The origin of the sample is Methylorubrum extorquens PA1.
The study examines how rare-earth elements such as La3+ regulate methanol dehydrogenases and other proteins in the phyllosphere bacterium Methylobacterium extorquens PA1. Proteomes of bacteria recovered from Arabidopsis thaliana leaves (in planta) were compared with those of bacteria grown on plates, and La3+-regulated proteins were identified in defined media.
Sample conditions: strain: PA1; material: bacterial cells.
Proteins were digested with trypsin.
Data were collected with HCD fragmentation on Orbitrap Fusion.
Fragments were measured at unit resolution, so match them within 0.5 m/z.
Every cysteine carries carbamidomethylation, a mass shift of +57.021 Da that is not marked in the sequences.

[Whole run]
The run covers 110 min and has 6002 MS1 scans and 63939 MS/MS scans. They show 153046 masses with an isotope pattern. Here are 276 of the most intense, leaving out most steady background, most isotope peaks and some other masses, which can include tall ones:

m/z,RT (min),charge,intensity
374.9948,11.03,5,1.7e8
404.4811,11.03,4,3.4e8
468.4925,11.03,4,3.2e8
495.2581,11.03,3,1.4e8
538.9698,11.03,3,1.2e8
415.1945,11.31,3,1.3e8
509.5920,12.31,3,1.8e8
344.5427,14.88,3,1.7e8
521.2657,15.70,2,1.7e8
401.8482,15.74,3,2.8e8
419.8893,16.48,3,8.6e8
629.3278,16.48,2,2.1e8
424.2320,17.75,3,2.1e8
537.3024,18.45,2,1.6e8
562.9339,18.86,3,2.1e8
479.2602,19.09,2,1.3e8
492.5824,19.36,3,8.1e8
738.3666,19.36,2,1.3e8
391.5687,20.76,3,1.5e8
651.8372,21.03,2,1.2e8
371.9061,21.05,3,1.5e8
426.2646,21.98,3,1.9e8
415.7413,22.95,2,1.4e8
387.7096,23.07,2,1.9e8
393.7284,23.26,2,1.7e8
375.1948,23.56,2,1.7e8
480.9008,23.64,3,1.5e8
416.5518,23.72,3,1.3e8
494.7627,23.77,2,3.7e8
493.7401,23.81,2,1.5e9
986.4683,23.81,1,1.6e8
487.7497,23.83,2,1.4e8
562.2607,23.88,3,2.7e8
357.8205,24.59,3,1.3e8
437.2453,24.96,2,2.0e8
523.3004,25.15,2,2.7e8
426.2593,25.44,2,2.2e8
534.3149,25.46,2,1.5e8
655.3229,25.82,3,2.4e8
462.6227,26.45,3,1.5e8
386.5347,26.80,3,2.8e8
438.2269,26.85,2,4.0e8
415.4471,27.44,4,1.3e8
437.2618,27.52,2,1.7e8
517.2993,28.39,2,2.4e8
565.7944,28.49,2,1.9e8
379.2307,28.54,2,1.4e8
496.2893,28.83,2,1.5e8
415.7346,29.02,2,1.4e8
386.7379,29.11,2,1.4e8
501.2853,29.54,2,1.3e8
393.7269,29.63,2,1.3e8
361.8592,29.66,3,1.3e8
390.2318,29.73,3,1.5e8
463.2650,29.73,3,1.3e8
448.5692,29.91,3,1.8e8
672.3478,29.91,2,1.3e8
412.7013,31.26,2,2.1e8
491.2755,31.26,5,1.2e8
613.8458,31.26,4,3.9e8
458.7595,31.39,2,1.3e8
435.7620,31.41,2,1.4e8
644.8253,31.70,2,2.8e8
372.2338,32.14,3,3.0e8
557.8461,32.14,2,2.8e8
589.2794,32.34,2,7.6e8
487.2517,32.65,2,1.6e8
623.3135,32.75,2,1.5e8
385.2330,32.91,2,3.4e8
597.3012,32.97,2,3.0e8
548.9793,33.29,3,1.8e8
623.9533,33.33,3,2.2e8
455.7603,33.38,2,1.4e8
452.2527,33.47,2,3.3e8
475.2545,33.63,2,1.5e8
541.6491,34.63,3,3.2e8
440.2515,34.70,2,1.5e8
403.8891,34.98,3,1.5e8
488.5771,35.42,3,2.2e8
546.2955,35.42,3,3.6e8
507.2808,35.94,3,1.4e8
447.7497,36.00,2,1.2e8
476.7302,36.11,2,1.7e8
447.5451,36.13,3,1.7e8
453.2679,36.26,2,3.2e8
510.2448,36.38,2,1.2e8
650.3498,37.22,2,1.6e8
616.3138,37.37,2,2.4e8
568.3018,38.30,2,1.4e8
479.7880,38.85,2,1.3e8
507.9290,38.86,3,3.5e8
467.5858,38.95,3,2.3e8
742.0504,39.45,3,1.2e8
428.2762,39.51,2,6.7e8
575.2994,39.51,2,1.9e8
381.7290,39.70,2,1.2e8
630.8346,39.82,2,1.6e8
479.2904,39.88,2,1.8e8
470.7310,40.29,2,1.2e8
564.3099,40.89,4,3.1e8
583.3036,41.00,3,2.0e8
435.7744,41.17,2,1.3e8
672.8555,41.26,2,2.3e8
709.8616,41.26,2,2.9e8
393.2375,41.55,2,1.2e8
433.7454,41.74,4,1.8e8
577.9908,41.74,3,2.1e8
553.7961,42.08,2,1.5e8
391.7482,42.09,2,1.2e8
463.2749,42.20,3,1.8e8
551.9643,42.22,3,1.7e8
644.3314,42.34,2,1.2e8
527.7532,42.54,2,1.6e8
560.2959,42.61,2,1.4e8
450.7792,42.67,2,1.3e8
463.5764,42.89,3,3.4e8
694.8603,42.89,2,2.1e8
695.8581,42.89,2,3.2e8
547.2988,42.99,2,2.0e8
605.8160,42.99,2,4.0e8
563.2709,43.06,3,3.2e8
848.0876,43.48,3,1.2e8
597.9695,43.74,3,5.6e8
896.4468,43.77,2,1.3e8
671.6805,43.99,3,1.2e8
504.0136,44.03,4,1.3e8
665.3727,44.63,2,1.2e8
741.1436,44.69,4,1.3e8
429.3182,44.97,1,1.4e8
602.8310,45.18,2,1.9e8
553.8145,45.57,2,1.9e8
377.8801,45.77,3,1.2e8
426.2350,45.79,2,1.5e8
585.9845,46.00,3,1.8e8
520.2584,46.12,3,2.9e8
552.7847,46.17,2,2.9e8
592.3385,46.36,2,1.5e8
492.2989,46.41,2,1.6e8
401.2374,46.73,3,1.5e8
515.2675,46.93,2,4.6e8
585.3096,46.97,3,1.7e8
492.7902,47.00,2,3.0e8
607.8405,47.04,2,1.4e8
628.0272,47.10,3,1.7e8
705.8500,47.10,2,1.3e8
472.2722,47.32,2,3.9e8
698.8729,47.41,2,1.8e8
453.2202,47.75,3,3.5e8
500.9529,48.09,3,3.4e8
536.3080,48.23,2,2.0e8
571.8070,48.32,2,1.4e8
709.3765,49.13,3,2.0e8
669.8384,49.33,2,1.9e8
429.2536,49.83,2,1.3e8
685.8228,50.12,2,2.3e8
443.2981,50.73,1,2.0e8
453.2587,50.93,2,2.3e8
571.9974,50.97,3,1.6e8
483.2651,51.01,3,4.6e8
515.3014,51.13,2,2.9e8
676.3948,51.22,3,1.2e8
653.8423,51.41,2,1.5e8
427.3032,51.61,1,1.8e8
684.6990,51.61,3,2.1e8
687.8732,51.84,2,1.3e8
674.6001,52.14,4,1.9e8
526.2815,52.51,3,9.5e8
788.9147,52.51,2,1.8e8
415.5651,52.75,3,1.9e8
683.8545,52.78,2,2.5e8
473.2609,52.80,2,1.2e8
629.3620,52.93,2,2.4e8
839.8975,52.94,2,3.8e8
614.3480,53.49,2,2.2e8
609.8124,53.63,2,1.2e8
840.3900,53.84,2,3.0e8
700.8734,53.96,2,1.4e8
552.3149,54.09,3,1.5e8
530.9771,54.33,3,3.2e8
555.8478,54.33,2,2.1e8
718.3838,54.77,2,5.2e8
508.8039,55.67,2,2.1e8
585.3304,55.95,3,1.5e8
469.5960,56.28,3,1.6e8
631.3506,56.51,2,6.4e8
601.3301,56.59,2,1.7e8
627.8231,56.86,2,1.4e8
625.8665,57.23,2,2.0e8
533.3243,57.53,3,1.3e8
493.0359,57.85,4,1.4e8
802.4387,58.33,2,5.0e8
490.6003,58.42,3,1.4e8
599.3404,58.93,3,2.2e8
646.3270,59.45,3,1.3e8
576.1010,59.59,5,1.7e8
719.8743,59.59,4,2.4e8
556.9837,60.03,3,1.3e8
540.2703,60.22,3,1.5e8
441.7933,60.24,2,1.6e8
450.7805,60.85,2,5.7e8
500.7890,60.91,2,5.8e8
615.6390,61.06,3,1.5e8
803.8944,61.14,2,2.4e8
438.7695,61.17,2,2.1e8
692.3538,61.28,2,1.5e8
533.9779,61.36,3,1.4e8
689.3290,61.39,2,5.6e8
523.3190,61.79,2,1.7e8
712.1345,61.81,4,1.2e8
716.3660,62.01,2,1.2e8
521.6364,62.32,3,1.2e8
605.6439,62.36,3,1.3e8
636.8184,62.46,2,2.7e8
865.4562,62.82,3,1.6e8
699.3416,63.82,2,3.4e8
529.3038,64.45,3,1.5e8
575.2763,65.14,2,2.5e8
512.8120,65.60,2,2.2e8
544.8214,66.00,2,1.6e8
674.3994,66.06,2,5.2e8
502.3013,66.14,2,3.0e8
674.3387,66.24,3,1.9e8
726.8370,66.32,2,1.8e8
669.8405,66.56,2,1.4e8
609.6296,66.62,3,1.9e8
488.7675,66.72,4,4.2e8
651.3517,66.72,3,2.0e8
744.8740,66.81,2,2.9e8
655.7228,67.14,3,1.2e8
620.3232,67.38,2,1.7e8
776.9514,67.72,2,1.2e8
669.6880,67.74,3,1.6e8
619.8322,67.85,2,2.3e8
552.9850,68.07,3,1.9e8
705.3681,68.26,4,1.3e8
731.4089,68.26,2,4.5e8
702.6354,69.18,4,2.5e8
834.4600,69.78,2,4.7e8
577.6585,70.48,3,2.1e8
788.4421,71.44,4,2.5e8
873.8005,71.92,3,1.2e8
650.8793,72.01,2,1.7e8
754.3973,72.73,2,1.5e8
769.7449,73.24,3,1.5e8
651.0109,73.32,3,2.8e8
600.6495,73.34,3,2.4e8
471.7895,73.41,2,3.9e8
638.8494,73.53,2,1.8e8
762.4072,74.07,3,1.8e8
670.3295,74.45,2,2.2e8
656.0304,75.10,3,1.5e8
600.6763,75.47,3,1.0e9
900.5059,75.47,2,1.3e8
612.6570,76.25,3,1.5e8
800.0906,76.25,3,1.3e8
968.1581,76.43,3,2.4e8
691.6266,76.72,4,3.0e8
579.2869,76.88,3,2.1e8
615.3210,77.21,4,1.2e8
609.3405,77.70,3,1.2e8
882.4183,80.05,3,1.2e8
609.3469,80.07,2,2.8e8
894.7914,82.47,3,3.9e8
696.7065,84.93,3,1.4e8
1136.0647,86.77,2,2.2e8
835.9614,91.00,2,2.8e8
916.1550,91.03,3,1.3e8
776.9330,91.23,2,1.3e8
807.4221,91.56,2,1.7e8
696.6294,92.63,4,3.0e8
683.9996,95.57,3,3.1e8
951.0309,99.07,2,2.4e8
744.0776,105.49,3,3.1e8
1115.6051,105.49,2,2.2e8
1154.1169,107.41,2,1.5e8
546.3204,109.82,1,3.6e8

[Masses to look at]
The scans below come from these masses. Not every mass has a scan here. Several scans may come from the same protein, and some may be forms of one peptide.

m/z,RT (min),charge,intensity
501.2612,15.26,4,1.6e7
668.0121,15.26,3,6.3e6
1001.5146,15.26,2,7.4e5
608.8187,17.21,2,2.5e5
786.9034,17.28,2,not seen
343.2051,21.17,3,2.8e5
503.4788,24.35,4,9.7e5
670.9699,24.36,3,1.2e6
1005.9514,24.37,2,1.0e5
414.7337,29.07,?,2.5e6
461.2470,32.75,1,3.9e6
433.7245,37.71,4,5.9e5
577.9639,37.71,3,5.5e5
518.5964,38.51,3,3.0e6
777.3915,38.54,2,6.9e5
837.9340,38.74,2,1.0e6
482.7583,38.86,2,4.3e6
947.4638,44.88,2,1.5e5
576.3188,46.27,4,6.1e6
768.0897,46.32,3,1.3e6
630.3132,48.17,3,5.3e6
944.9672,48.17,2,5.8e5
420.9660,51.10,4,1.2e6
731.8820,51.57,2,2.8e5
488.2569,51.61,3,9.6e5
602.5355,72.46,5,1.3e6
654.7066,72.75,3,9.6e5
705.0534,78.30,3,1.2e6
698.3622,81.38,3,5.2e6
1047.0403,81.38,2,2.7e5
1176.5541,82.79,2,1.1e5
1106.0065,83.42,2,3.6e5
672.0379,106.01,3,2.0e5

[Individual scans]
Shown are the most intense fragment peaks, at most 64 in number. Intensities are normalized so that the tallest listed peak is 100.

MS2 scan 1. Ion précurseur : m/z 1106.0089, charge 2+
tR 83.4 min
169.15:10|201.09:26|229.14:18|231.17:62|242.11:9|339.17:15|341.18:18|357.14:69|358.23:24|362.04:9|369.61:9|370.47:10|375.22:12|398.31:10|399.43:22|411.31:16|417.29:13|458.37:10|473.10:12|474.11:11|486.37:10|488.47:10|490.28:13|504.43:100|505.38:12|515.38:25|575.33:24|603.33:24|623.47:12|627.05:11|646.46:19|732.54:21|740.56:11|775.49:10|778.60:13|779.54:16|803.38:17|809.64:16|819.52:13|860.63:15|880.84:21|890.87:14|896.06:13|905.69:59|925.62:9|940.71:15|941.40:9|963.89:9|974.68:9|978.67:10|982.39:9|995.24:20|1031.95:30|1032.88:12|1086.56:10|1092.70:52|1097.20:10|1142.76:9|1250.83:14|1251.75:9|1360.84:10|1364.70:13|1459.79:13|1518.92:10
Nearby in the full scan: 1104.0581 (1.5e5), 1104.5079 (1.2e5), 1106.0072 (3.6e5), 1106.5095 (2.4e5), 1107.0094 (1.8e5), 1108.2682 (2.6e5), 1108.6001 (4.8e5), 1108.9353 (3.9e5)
Rank 1: DIQFVEAGTGTPDSFMRQPD
Chance of being right: 99%
From: Cupin domain-containing protein (KEC54_03170, A0AAX3WGC6, Methylorubrum extorquens)
Marked peaks: 201.09 -> a2, 229.14 -> b2, 231.17 -> y2, 339.17 -> b3-H2O, 341.18 -> y3-H2O, 357.14 -> b3, 358.23 -> b3 iso1, 486.37 -> b4-H2O, 504.43 -> b4, 505.38 -> b4 iso1, 515.38 -> y4, 575.33 -> a5, 603.33 -> b5, 646.46 -> y5, 732.54 -> b6, 740.56 -> y14^2, 775.49 -> a7 or y6-H2O, 803.38 -> b7, 860.63 -> b8, 1092.70 -> y9, 1097.20 -> precursor-H2O^2, 1250.83 -> y11, 1251.75 -> y11 iso1

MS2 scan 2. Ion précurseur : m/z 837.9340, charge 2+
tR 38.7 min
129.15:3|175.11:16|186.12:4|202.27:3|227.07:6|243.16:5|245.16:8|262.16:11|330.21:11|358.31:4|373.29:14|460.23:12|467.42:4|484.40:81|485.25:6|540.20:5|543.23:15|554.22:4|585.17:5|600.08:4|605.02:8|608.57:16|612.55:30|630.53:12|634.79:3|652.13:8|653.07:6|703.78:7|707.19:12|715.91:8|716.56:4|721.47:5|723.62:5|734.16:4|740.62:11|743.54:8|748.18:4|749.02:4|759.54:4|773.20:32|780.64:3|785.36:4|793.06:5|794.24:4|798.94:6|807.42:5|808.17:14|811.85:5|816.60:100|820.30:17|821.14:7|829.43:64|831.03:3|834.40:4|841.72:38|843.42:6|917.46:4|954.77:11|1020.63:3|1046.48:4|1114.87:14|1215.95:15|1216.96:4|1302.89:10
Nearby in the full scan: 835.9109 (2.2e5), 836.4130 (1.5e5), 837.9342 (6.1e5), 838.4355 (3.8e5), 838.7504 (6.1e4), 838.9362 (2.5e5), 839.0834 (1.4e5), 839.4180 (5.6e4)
Rank 1: no peptide assigned

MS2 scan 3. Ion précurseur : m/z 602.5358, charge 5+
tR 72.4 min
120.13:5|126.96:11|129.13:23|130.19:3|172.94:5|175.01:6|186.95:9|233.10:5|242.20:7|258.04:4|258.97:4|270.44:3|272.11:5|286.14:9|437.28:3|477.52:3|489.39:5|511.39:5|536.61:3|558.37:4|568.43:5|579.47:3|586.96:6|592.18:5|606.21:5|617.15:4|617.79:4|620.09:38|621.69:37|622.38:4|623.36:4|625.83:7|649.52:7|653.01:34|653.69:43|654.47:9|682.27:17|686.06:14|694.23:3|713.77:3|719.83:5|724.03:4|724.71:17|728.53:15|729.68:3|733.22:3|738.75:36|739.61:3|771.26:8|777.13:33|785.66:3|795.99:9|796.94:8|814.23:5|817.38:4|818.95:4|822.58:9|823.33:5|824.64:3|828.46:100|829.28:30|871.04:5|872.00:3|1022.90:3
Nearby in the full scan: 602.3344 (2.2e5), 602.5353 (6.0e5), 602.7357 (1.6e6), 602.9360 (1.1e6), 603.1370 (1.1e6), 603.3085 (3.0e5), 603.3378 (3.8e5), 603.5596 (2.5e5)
Rank 1: no peptide assigned

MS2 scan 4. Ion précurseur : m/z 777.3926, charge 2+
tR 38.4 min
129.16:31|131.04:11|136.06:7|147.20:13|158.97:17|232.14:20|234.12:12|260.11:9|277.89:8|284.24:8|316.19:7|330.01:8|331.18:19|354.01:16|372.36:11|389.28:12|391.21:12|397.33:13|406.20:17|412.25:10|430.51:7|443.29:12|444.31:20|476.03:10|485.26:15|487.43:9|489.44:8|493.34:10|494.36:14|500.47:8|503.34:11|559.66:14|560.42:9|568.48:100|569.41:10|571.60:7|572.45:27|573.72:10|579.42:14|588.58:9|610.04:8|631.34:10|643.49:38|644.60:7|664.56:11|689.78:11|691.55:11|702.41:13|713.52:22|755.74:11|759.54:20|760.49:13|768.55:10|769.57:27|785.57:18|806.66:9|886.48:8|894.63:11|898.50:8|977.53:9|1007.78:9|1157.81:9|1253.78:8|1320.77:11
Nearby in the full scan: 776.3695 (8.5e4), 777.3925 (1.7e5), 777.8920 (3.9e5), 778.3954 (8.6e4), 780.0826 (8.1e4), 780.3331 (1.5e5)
Rank 1: TAQGPKWPQYYSK
Chance of being right: 99%
From: Uncharacterized protein (BK022_21845, A0A1S1P399, Methylorubrum extorquens)
Marked peaks: 129.16 -> y1-H2O, 136.06 -> immonium Y, 147.20 -> y1, 158.97 -> immonium W, 234.12 -> y2, 284.24 -> b3-NH3, 397.33 -> y3, 691.55 -> y11^2, 769.57 -> b7, 785.57 -> y6, 977.53 -> b9-NH3, 1157.81 -> b10, 1253.78 -> y10, 1320.77 -> b11

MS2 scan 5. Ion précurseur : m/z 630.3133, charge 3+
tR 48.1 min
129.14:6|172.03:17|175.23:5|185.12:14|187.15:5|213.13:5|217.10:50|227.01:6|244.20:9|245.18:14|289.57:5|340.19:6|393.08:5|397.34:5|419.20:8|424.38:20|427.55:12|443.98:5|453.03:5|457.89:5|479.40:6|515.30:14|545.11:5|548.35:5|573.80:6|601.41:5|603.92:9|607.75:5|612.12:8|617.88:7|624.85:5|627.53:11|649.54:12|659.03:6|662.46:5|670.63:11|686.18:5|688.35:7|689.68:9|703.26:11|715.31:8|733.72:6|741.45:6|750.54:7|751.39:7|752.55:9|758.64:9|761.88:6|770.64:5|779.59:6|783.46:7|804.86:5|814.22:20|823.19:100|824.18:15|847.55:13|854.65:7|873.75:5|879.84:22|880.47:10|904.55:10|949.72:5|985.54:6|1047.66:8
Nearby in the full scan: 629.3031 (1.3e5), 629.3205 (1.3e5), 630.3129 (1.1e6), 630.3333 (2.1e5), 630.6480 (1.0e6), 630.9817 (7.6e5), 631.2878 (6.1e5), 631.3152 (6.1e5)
Rank 1: MLSERAPEAGPTTELMR
Chance of being right: 99%
From: SAM-dependent methyltransferase (BK022_17430, A0A1S1P4Z0, Methylorubrum extorquens)
Marked peaks: 175.23 -> y1, 217.10 -> a2, 245.18 -> b2, 419.20 -> y3, 424.38 -> y7^2, 453.03 -> y8^2, 457.89 -> b8^2, 548.35 -> y4, 601.41 -> y11^2, 612.12 -> b12-H2O^2, 649.54 -> y5, 688.35 -> b6, 715.31 -> y13^2, 750.54 -> y6, 779.59 -> y14^2, 814.22 -> y15-H2O^2, 823.19 -> y15^2, 847.55 -> y7, 879.84 -> y16^2, 904.55 -> y8, 985.54 -> b9

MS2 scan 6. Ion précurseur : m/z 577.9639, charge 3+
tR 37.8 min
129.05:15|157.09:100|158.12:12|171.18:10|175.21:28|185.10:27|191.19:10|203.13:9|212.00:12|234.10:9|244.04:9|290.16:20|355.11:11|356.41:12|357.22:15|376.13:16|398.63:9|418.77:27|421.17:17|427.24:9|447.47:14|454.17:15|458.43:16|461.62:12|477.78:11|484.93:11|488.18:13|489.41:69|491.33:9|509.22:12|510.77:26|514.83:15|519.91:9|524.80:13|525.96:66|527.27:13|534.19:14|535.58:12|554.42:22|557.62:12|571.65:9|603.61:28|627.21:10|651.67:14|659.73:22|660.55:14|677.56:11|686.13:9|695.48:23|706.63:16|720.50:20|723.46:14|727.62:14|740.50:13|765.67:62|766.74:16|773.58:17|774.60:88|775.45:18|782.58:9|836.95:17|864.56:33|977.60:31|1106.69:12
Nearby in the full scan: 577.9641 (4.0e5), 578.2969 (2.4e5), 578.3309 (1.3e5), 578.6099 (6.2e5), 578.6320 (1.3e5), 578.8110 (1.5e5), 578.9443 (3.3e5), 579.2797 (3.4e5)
Rank 1: AIGTALVEIHGQHDDR
Chance of being right: 99%
From: DNA repair protein RecN (recN, A0AAX3W9F3, Methylorubrum extorquens)
Marked peaks: 157.09 -> a2 or y1-H2O, 175.21 -> y1, 185.10 -> b2, 290.16 -> y2, 489.41 -> y8^2, 527.27 -> b6, 603.61 -> y10^2, 695.48 -> y12^2, 765.67 -> y14-H2O^2, 774.60 -> y14^2, 864.56 -> y7, 977.60 -> y8, 1106.69 -> y9

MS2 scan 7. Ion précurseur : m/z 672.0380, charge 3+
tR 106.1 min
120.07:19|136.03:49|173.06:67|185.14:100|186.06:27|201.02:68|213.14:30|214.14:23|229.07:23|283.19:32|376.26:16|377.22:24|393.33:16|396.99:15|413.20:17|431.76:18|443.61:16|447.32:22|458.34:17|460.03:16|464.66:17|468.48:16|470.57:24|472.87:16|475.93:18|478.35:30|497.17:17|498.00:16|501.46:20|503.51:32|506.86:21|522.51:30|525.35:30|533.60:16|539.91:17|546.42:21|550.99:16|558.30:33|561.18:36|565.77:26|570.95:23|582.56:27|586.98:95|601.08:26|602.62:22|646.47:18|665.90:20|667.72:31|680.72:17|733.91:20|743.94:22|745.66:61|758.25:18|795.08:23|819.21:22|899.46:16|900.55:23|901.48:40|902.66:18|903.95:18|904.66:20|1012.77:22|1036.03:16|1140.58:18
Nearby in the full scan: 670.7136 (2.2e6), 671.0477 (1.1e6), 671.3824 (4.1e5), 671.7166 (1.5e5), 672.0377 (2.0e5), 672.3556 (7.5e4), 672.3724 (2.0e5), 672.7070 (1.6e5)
Rank 1: SILDAFGGLQGPLAQVASAAK
Chance of being right: 80%
From: DNA repair protein RecN (recN, A0AAX3W9F3, Methylorubrum extorquens), if the peptide is right
Marked peaks: 120.07 -> immonium F, 173.06 -> a2, 201.02 -> b2, 376.26 -> y4, 447.32 -> y5, 478.35 -> y10^2, 506.86 -> y11^2, 546.42 -> y6, 570.95 -> y12^2, 745.66 -> y8, 758.25 -> y16^2, 1012.77 -> y11, 1140.58 -> y12

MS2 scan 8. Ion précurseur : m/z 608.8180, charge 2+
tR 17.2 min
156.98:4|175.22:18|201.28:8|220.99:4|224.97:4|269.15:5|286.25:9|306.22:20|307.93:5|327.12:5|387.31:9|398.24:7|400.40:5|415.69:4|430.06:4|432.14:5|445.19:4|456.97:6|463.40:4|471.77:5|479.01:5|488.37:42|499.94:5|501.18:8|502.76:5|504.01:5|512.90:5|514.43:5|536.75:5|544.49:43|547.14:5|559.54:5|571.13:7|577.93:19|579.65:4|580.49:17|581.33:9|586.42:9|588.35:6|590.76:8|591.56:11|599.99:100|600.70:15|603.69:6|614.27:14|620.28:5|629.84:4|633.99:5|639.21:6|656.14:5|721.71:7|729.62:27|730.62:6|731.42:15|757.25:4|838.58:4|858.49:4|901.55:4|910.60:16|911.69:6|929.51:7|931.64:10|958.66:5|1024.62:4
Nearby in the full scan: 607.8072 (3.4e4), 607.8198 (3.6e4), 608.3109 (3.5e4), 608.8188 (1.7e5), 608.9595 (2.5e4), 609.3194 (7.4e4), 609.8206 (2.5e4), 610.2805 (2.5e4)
Rank 1: EREAAGDTVIR
Chance of being right: 99%
From: DUF3775 domain-containing protein (BK022_18110, A0A1S1P395, Methylorubrum extorquens)
Marked peaks: 175.22 -> y1, 269.15 -> b2-NH3, 286.25 -> b2, 387.31 -> y3 or a3, 398.24 -> b3-NH3, 488.37 -> y4, 544.49 -> y10^2, 586.42 -> y5-NH3, 599.99 -> precursor-H2O^2, 600.70 -> precursor-NH3^2, 614.27 -> b6, 731.42 -> y7, 901.55 -> a9, 929.51 -> b9, 931.64 -> y9, 1024.62 -> b10-H2O

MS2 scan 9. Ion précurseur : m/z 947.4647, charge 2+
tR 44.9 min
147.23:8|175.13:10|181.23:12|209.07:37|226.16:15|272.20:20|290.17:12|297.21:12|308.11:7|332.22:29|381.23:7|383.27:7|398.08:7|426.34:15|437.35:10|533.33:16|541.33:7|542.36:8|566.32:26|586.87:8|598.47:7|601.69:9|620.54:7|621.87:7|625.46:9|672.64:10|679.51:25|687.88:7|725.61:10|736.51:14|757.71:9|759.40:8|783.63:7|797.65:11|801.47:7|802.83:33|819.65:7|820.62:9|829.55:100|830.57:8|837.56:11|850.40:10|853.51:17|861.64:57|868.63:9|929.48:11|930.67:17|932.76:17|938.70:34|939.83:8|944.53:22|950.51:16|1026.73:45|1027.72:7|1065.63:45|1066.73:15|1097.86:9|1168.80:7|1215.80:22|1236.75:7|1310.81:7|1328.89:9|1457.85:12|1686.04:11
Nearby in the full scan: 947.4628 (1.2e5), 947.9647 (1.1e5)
Rank 1: HAVEELGTLDPQAGEEAK
Chance of being right: 99%
From: DNA repair protein RecN (recN, A0AAX3W9F3, Methylorubrum extorquens)
Marked peaks: 147.23 -> y1, 181.23 -> a2, 209.07 -> b2, 290.17 -> b3-H2O, 308.11 -> b3, 437.35 -> b4, 533.33 -> y5, 566.32 -> b5, 679.51 -> b6, 736.51 -> b7, 819.65 -> b8-H2O, 829.55 -> y8, 830.57 -> y8 iso1, 837.56 -> b8, 932.76 -> b9-H2O, 938.70 -> precursor-H2O^2, 944.53 -> y9, 950.51 -> b9, 1065.63 -> b10, 1066.73 -> b10 iso1, 1215.80 -> y12, 1310.81 -> y13-H2O, 1328.89 -> y13, 1457.85 -> y14, 1686.04 -> y16

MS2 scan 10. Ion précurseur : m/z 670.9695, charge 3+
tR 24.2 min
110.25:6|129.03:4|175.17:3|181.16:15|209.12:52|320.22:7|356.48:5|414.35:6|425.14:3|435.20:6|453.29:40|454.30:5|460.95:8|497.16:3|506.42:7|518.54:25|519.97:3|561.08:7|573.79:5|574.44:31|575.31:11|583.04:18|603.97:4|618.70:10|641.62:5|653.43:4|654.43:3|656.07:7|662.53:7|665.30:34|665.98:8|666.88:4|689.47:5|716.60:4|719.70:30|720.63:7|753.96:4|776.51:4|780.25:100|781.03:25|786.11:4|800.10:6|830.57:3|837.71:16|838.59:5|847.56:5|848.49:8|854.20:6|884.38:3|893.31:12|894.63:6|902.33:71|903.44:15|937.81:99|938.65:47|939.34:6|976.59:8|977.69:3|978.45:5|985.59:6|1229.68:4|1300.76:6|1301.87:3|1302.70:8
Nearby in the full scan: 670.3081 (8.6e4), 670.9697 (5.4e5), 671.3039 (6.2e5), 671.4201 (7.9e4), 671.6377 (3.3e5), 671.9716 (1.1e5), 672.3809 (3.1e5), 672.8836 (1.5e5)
Rank 1: HAEDTRPLDEASDCPAAR
Chance of being right: 99%
From: Queuine tRNA-ribosyltransferase (tgt, A0A1S1P333, Methylorubrum extorquens)
Marked peaks: 175.17 -> y1, 181.16 -> a2, 209.12 -> b2, 320.22 -> b3-H2O, 414.35 -> y4, 435.20 -> b4-H2O, 453.29 -> b4, 454.30 -> b4 iso1, 460.95 -> b8^2, 518.54 -> b9^2, 574.44 -> y5, 575.31 -> y5 iso1, 583.04 -> b10^2, 618.70 -> b11^2, 665.30 -> precursor-H2O^3, 689.47 -> y6, 719.70 -> b13^2, 776.51 -> y7, 780.25 -> y14^2, 837.71 -> y15^2, 847.56 -> y8, 893.31 -> y16-H2O^2 or y16-NH3^2, 902.33 -> y16^2, 937.81 -> y17^2, 976.59 -> y9, 977.69 -> y9 iso1

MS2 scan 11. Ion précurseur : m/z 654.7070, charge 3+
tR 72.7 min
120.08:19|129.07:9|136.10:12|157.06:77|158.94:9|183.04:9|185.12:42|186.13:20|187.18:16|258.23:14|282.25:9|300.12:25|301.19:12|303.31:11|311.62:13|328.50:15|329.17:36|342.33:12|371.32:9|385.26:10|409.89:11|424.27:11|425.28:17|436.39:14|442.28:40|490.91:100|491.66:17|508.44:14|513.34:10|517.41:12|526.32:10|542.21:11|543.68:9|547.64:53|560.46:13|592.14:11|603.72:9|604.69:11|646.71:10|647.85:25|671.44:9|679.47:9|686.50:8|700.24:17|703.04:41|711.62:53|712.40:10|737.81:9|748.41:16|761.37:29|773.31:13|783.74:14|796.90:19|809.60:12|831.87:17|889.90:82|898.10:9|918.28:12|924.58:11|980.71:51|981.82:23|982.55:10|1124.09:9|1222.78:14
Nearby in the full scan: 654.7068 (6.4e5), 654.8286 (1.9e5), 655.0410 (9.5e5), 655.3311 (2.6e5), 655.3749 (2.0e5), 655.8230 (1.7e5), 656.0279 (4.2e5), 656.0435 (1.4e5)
Rank 1: ALDAAVQAELPPLKLEGAR
Chance of being right: 98%
From: DNA repair protein RecN (recN, A0AAX3W9F3, Methylorubrum extorquens)
Marked peaks: 157.06 -> a2 or y1-H2O, 185.12 -> b2, 282.25 -> b3-H2O, 300.12 -> b3, 303.31 -> y3, 371.32 -> b4, 424.27 -> b5-H2O, 442.28 -> b5, 490.91 -> y9^2, 513.34 -> a6, 547.64 -> y10^2, 647.85 -> y12^2, 711.62 -> y13^2, 761.37 -> y14^2, 796.90 -> y15^2, 831.87 -> y16^2, 889.90 -> y17^2, 980.71 -> y9, 981.82 -> y9 iso1, 982.55 -> b10, 1222.78 -> y11

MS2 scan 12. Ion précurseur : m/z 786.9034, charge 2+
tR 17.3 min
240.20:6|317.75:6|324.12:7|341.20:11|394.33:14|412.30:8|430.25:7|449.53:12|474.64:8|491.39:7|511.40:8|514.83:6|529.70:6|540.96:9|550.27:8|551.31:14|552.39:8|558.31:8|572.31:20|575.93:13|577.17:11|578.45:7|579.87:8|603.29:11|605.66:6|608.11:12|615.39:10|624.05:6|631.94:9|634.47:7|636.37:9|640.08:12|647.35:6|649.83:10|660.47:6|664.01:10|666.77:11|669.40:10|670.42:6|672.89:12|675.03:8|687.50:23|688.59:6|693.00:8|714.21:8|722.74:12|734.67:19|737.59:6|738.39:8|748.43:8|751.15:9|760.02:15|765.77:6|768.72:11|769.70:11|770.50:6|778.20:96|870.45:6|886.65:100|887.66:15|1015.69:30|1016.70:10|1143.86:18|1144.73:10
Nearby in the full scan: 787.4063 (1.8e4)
Rank 1: EQTAKEPSVAQSAAR
Chance of being right: 99%
From: Uncharacterized protein (BK022_21845, A0A1S1P399, Methylorubrum extorquens)
Marked peaks: 240.20 -> b2-H2O, 341.20 -> b3-H2O, 412.30 -> b4-H2O, 430.25 -> b4, 558.31 -> b5, 608.11 -> y12^2, 669.40 -> b6-H2O, 687.50 -> b6, 688.59 -> b6 iso1, 722.74 -> y14^2, 778.20 -> precursor-H2O^2, 886.65 -> y9, 887.66 -> y9 iso1, 1015.69 -> y10, 1016.70 -> y10 iso1, 1143.86 -> y11, 1144.73 -> y11 iso1

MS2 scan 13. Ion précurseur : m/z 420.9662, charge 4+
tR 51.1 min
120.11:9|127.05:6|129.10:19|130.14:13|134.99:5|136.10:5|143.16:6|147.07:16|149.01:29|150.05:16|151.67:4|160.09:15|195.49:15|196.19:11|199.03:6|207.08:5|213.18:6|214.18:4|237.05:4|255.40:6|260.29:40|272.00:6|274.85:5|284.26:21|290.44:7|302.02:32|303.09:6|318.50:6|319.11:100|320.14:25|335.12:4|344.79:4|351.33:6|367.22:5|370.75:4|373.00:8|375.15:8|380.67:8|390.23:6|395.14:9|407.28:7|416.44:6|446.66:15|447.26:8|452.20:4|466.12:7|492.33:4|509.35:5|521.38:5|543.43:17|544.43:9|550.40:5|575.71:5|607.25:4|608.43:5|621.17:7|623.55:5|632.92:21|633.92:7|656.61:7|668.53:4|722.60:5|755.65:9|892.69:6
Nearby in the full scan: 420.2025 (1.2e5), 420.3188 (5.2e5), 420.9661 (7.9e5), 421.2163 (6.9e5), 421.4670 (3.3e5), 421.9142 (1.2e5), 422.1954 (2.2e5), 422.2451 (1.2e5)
Rank 1: not identified

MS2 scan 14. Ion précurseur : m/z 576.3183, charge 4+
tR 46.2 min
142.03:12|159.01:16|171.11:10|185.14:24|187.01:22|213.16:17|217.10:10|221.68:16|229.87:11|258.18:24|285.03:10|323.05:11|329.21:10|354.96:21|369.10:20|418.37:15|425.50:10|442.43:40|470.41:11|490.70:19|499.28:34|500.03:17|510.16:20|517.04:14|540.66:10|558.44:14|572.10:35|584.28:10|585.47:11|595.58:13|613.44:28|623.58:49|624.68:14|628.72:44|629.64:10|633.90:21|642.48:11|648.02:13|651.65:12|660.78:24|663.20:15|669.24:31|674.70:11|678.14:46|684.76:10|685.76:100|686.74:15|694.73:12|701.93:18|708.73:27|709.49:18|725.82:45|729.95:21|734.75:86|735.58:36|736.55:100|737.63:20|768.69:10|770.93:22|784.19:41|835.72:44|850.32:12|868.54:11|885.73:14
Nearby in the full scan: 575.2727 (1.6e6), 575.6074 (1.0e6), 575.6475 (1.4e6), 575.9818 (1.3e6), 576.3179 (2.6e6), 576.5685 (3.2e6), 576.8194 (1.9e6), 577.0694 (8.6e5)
Rank 1: VVRPGGGIVLANHFGQSNGPVAR
Chance of being right: 99%
From: SAM-dependent methyltransferase (BK022_17430, A0A1S1P4Z0, Methylorubrum extorquens)
Marked peaks: 369.10 -> b8^2, 442.43 -> y4, 499.28 -> y5, 572.10 -> precursor-H2O^4, 585.47 -> y11^2, 613.44 -> y6, 623.58 -> b7, 624.68 -> b7 iso1, 642.48 -> y12^2, 678.14 -> y13^2, 734.75 -> y14^2, 736.55 -> b8, 737.63 -> b8 iso1, 784.19 -> y15^2, 835.72 -> b9, 885.73 -> y9

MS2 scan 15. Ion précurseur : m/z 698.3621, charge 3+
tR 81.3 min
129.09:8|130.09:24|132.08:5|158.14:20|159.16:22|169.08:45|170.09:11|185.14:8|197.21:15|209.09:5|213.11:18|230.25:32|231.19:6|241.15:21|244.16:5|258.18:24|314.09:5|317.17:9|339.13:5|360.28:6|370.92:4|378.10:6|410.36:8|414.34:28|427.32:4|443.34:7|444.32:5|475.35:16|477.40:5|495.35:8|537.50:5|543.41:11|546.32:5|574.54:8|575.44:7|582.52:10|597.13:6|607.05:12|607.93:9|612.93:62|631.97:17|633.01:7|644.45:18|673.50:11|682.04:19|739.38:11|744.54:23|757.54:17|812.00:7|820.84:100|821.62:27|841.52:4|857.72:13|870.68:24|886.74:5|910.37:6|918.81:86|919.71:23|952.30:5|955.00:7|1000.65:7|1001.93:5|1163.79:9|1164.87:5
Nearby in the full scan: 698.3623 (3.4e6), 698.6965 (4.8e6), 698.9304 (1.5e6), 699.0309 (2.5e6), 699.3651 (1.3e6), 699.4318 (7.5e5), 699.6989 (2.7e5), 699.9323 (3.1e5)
Rank 1: WAPVYDVVYDKLTEPAAR
Chance of being right: 99%
From: SAM-dependent methyltransferase (BK022_17430, A0A1S1P4Z0, Methylorubrum extorquens)
Marked peaks: 158.14 -> y1-NH3, 230.25 -> a2, 258.18 -> b2, 317.17 -> y3, 414.34 -> y4, 443.34 -> y8^2, 543.41 -> y5, 582.52 -> y10^2, 612.93 -> y16^3, 631.97 -> y11^2, 644.45 -> y6, 739.38 -> y13^2 or y7-H2O, 757.54 -> y7, 820.84 -> y14^2, 918.81 -> y16^2, 1000.65 -> y9, 1163.79 -> y10, 1164.87 -> y10 iso1

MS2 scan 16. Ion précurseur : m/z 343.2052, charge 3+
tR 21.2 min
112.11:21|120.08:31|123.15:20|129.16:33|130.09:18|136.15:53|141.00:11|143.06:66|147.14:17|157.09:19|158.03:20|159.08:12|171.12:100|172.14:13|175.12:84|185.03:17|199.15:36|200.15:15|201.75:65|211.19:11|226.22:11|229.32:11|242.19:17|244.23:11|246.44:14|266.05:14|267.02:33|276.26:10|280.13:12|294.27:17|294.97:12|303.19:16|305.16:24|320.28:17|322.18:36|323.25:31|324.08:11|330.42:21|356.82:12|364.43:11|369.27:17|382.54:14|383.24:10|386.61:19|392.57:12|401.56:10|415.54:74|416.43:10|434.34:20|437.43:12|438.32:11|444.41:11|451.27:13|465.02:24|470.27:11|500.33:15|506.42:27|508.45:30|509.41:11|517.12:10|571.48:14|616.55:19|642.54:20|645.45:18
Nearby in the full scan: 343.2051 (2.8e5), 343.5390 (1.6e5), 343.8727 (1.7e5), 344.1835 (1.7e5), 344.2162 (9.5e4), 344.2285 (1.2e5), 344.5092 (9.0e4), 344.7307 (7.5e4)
Rank 1: VVGLAADARR
Chance of being right: 99%
From: DNA repair protein RecN (recN, A0AAX3W9F3, Methylorubrum extorquens)
Marked peaks: 171.12 -> a2, 175.12 -> y1, 199.15 -> b2, 201.75 -> y3^2, 294.97 -> y5^2, 330.42 -> y6^2, 369.27 -> b4, 415.54 -> y8^2, 465.02 -> y9^2, 517.12 -> y4

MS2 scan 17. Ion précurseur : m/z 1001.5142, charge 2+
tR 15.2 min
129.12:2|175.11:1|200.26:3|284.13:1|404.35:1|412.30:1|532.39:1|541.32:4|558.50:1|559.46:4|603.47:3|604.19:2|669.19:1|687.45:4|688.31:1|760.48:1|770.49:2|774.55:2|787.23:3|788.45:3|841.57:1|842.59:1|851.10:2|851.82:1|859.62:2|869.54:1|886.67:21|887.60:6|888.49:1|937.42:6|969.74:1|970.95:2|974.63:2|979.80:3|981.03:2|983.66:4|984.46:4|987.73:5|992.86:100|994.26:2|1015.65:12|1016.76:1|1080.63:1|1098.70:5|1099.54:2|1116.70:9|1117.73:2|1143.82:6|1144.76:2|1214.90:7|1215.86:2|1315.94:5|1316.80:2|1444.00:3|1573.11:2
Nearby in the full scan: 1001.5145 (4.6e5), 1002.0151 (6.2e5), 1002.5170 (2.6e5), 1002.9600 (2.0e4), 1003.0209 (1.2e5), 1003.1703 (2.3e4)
Compared with scan 12, the neutral mass is about 429.22 Da heavier. Recurring here: that scan's y9, y10 and y11. Moved by the same mass, divided by the ion's charge: that scan's b4 to 859.62 (b8 here), b5 to 987.73 (b9 here), b6 to 1116.70 (b10 here), y14^2 to 937.42 (y18^2 here).
Rank 1: ETAKEQTAKEPSVAQSAAR
Chance of being right: 99%
From: Uncharacterized protein (BK022_21845, A0A1S1P399, Methylorubrum extorquens)
Marked peaks: 541.32 -> b5-H2O, 559.46 -> b5, 603.47 -> y6, 687.45 -> b6, 688.31 -> b6 iso1, 787.23 -> y15^2, 841.57 -> b8-H2O, 842.59 -> b8-NH3, 851.10 -> y16^2, 859.62 -> b8, 886.67 -> y9, 887.60 -> y9 iso1, 937.42 -> y18^2, 987.73 -> b9, 992.86 -> precursor-H2O^2, 1015.65 -> y10, 1016.76 -> y10 iso1, 1098.70 -> b10-H2O, 1099.54 -> b10-H2O iso1, 1116.70 -> b10, 1117.73 -> b10 iso1, 1143.82 -> y11, 1144.76 -> y11 iso1, 1214.90 -> y12, 1215.86 -> y12 iso1, 1315.94 -> y13, 1316.80 -> y13 iso1, 1444.00 -> y14

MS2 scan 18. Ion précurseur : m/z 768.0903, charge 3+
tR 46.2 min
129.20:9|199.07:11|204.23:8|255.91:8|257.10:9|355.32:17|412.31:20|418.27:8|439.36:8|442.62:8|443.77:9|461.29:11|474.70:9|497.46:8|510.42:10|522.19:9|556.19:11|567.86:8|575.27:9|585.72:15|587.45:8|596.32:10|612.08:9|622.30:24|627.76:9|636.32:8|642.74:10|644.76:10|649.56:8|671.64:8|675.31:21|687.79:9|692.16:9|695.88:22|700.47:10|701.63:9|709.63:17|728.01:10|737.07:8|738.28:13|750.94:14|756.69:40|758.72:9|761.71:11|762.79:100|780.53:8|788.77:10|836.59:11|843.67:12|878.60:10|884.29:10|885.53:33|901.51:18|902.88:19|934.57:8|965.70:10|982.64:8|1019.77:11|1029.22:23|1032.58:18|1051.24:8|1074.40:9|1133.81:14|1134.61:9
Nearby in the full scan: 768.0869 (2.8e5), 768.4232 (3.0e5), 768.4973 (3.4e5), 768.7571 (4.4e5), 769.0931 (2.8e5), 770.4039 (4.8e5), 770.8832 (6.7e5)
Rank 1: VVRPGGGIVLANHFGQSNGPVAR
Chance of being right: 99%
From: SAM-dependent methyltransferase (BK022_17430, A0A1S1P4Z0, Methylorubrum extorquens)
Marked peaks: 355.32 -> b3, 510.42 -> b11^2, 700.47 -> y7, 709.63 -> b14^2, 738.28 -> b15^2, 836.59 -> b17-H2O^2, 885.53 -> y9, 902.88 -> b18^2, 965.70 -> y20-H2O^2, 1019.77 -> b11, 1029.22 -> b21^2, 1032.58 -> y10, 1133.81 -> b12, 1134.61 -> b12 iso1

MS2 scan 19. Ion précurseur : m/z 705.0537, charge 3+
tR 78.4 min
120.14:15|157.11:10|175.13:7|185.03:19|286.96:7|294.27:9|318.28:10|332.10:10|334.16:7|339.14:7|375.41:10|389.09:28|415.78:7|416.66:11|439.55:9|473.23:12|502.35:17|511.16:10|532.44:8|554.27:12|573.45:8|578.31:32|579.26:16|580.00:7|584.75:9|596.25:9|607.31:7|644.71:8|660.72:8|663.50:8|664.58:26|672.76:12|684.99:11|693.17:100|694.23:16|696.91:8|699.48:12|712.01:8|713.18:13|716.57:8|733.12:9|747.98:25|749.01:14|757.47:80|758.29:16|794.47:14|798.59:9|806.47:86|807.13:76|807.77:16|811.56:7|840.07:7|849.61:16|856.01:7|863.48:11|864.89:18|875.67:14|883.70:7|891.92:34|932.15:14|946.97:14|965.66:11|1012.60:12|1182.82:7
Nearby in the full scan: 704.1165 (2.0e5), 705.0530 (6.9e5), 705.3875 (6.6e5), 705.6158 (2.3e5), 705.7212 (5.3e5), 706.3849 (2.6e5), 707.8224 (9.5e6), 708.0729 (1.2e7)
Rank 1: ALFGIVQGGDVPELRVESAR
Chance of being right: 90%
From: Queuine tRNA-ribosyltransferase (tgt, A0A1S1P333, Methylorubrum extorquens)
Marked peaks: 120.14 -> immonium F, 157.11 -> a2 or y1-H2O, 175.13 -> y1, 185.03 -> b2, 332.10 -> b3, 389.09 -> b4, 415.78 -> y7^2, 502.35 -> b5, 578.31 -> y10^2, 664.58 -> y12^2, 693.17 -> y13^2, 747.98 -> y14-H2O^2, 806.47 -> y15^2, 891.92 -> y17^2, 1012.60 -> y19-H2O^2

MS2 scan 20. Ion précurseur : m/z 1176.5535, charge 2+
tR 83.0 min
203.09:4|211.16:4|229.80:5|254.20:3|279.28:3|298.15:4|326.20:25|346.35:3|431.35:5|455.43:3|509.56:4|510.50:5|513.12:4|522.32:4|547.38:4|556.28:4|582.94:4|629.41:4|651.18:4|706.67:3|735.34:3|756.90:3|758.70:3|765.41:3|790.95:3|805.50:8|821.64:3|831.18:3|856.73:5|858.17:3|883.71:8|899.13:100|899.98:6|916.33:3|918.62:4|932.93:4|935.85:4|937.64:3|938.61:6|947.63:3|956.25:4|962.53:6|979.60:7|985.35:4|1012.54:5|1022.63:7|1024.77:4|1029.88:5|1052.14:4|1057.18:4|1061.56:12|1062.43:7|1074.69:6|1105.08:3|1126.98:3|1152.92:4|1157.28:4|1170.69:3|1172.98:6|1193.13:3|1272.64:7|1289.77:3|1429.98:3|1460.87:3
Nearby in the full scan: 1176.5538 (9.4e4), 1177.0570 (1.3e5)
Rank 1: TEPLDPPTDFSFTVSATDGQAR
Chance of being right: 55%
From: Queuine tRNA-ribosyltransferase (tgt, A0A1S1P333, Methylorubrum extorquens), if the peptide is right
Marked peaks: 203.09 -> a2, 431.35 -> y4, 556.28 -> b5, 805.50 -> y8, 899.13 -> y17^2, 1061.56 -> y20^2

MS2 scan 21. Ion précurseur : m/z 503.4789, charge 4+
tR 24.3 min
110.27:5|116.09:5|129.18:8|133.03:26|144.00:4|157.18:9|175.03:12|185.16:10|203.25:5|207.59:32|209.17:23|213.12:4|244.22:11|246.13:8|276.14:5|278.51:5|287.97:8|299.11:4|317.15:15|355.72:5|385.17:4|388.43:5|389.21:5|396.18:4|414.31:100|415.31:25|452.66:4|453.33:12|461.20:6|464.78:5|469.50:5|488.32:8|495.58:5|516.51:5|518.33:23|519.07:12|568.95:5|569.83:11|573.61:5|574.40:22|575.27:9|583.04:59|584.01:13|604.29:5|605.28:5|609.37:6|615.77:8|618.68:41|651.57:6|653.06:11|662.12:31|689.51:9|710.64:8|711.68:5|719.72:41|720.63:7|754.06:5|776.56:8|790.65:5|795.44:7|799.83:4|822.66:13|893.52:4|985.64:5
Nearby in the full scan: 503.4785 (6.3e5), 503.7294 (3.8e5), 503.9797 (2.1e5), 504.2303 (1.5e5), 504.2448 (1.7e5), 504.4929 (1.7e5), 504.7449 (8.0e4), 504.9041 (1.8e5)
The same neutral mass as scan 10, at another charge and at about the same time. Shared peaks include that scan's b10^2, b11^2, b13^2, y1, y4, y5, y6 and y7.
Rank 1: HAEDTRPLDEASDCPAAR
Chance of being right: 99%
From: Queuine tRNA-ribosyltransferase (tgt, A0A1S1P333, Methylorubrum extorquens)
Marked peaks: 157.18 -> y1-H2O, 175.03 -> y1, 207.59 -> y4^2, 209.17 -> b2, 246.13 -> y2, 317.15 -> y3, 355.72 -> b6^2, 414.31 -> y4, 415.31 -> y4 iso1, 453.33 -> b4, 518.33 -> b9^2, 574.40 -> y5, 575.27 -> y5 iso1, 583.04 -> b10^2, 618.68 -> b11^2, 651.57 -> y12^2, 653.06 -> b12-H2O^2, 662.12 -> b12^2, 689.51 -> y6, 710.64 -> b13-H2O^2 or b6, 719.72 -> b13^2, 776.56 -> y7

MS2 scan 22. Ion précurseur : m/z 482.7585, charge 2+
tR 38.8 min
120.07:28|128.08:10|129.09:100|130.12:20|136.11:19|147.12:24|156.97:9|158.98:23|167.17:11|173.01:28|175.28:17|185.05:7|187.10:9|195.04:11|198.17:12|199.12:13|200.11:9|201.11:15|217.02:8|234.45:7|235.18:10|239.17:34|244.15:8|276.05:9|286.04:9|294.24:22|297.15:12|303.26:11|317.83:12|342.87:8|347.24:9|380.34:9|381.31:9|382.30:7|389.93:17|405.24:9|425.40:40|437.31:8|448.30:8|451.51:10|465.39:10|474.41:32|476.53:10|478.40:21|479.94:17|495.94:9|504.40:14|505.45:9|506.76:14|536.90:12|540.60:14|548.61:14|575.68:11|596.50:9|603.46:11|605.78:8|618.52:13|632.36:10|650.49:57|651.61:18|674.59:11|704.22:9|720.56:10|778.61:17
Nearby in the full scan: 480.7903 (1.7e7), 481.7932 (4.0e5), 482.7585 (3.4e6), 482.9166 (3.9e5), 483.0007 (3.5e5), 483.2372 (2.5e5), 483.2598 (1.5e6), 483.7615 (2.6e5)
Rank 1: QALAAYAEK
Chance of being right: 25%
Runners-up: LATSAMTAAK - 10%
Different peptides fit this precursor.
From: Light-independent protochlorophyllide reductase subunit N (bchN, A0A2N9AHZ2, Methylorubrum extorquens), if the peptide is right
Marked peaks under the best match: 129.09 -> y1-H2O, 136.11 -> immonium Y, 147.12 -> y1, 276.05 -> y2, 347.24 -> y3, 437.31 -> b5-H2O, 618.52 -> b6

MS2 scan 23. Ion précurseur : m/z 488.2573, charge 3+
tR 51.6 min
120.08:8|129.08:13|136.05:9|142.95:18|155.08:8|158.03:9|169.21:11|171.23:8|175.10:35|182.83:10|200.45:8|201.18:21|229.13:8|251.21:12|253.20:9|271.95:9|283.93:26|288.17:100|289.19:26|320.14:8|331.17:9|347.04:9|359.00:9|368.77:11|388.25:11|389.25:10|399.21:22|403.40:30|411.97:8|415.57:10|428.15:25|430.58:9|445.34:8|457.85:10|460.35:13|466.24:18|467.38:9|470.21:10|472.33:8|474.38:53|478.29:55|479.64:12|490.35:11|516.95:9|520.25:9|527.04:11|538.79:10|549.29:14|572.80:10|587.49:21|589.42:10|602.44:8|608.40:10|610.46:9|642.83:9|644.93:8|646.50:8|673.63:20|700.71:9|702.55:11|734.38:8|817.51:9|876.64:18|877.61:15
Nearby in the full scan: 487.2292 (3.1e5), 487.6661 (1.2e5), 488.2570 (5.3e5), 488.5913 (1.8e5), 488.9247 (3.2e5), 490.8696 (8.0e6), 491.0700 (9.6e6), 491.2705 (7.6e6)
Rank 1: KYSVPADDLADLR
Chance of being right: 99%
From: DNA repair protein RecN (recN, A0AAX3W9F3, Methylorubrum extorquens)
Marked peaks: 136.05 -> immonium Y, 175.10 -> y1, 288.17 -> y2, 403.40 -> y3, 460.35 -> b4-H2O, 474.38 -> y4, 478.29 -> b4, 587.49 -> y5, 644.93 -> b12^2, 646.50 -> b6, 702.55 -> y6, 817.51 -> y7, 876.64 -> b8

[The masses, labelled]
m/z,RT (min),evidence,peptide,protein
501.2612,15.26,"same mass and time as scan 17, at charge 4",ETAKEQTAKEPSVAQSAAR,Uncharacterized protein (A0A1S1P399)
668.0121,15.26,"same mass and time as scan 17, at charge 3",ETAKEQTAKEPSVAQSAAR,Uncharacterized protein (A0A1S1P399)
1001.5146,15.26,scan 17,ETAKEQTAKEPSVAQSAAR,Uncharacterized protein (A0A1S1P399)
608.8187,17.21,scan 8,EREAAGDTVIR,DUF3775 domain-containing protein (A0A1S1P395)
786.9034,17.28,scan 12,EQTAKEPSVAQSAAR,Uncharacterized protein (A0A1S1P399)
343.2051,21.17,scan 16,VVGLAADARR,recN
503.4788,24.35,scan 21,HAEDTRPLDEASDCPAAR,tgt
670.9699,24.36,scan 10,HAEDTRPLDEASDCPAAR,tgt
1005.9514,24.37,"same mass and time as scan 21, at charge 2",HAEDTRPLDEASDCPAAR,tgt
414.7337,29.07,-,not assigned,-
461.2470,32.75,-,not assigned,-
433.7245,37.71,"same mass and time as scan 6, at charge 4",AIGTALVEIHGQHDDR,recN
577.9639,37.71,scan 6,AIGTALVEIHGQHDDR,recN
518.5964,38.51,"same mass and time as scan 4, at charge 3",TAQGPKWPQYYSK,Uncharacterized protein (A0A1S1P399)
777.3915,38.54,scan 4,TAQGPKWPQYYSK,Uncharacterized protein (A0A1S1P399)
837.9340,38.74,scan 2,not assigned,-
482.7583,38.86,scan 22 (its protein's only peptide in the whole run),QALAAYAEK (only a guess),"bchN, if the peptide is right (rests on one peptide)"
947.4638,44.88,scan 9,HAVEELGTLDPQAGEEAK,recN
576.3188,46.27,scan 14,VVRPGGGIVLANHFGQSNGPVAR,SAM-dependent methyltransferase (A0A1S1P4Z0)
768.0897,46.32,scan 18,VVRPGGGIVLANHFGQSNGPVAR,SAM-dependent methyltransferase (A0A1S1P4Z0)
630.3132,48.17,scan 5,MLSERAPEAGPTTELMR,SAM-dependent methyltransferase (A0A1S1P4Z0)
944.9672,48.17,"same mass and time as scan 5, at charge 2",MLSERAPEAGPTTELMR,SAM-dependent methyltransferase (A0A1S1P4Z0)
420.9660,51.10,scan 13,not assigned,-
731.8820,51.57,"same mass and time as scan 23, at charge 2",KYSVPADDLADLR,recN
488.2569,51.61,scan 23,KYSVPADDLADLR,recN
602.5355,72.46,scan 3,not assigned,-
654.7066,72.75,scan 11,ALDAAVQAELPPLKLEGAR,recN
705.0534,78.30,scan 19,ALFGIVQGGDVPELRVESAR,tgt
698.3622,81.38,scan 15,WAPVYDVVYDKLTEPAAR,SAM-dependent methyltransferase (A0A1S1P4Z0)
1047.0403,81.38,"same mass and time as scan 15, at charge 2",WAPVYDVVYDKLTEPAAR,SAM-dependent methyltransferase (A0A1S1P4Z0)
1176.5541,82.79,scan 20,TEPLDPPTDFSFTVSATDGQAR (uncertain),"tgt, if the peptide is right"
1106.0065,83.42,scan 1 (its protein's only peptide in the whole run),DIQFVEAGTGTPDSFMRQPD,Cupin domain-containing protein (A0AAX3WGC6) (rests on one peptide)
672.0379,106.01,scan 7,SILDAFGGLQGPLAQVASAAK (uncertain),"recN, if the peptide is right"

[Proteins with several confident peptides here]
- Scans 4, 12 and 17: 3 peptides of Uncharacterized protein (BK022_21845, A0A1S1P399, Methylorubrum extorquens). These scans cover residues 34-52 and 71-83 of its 93 residues.
- Scans 5, 14, 15 and 18: 3 peptides of SAM-dependent methyltransferase (BK022_17430, A0A1S1P4Z0, Methylorubrum extorquens). These scans cover residues 1-17, 23-40 and 141-163 of its 218 residues.
- Scans 6, 9, 11, 16 and 23: 5 peptides of DNA repair protein RecN (recN, A0AAX3W9F3, Methylorubrum extorquens). These scans cover residues 119-134, 192-209, 313-325, 373-391 and 528-537 of its 566 residues. Scan 7 may belong here too.
- Scans 10, 19 and 21: 2 peptides of Queuine tRNA-ribosyltransferase (tgt, A0A1S1P333, Methylorubrum extorquens). These scans cover residues 190-209 and 300-317 of its 383 residues. Scan 20 may belong here too.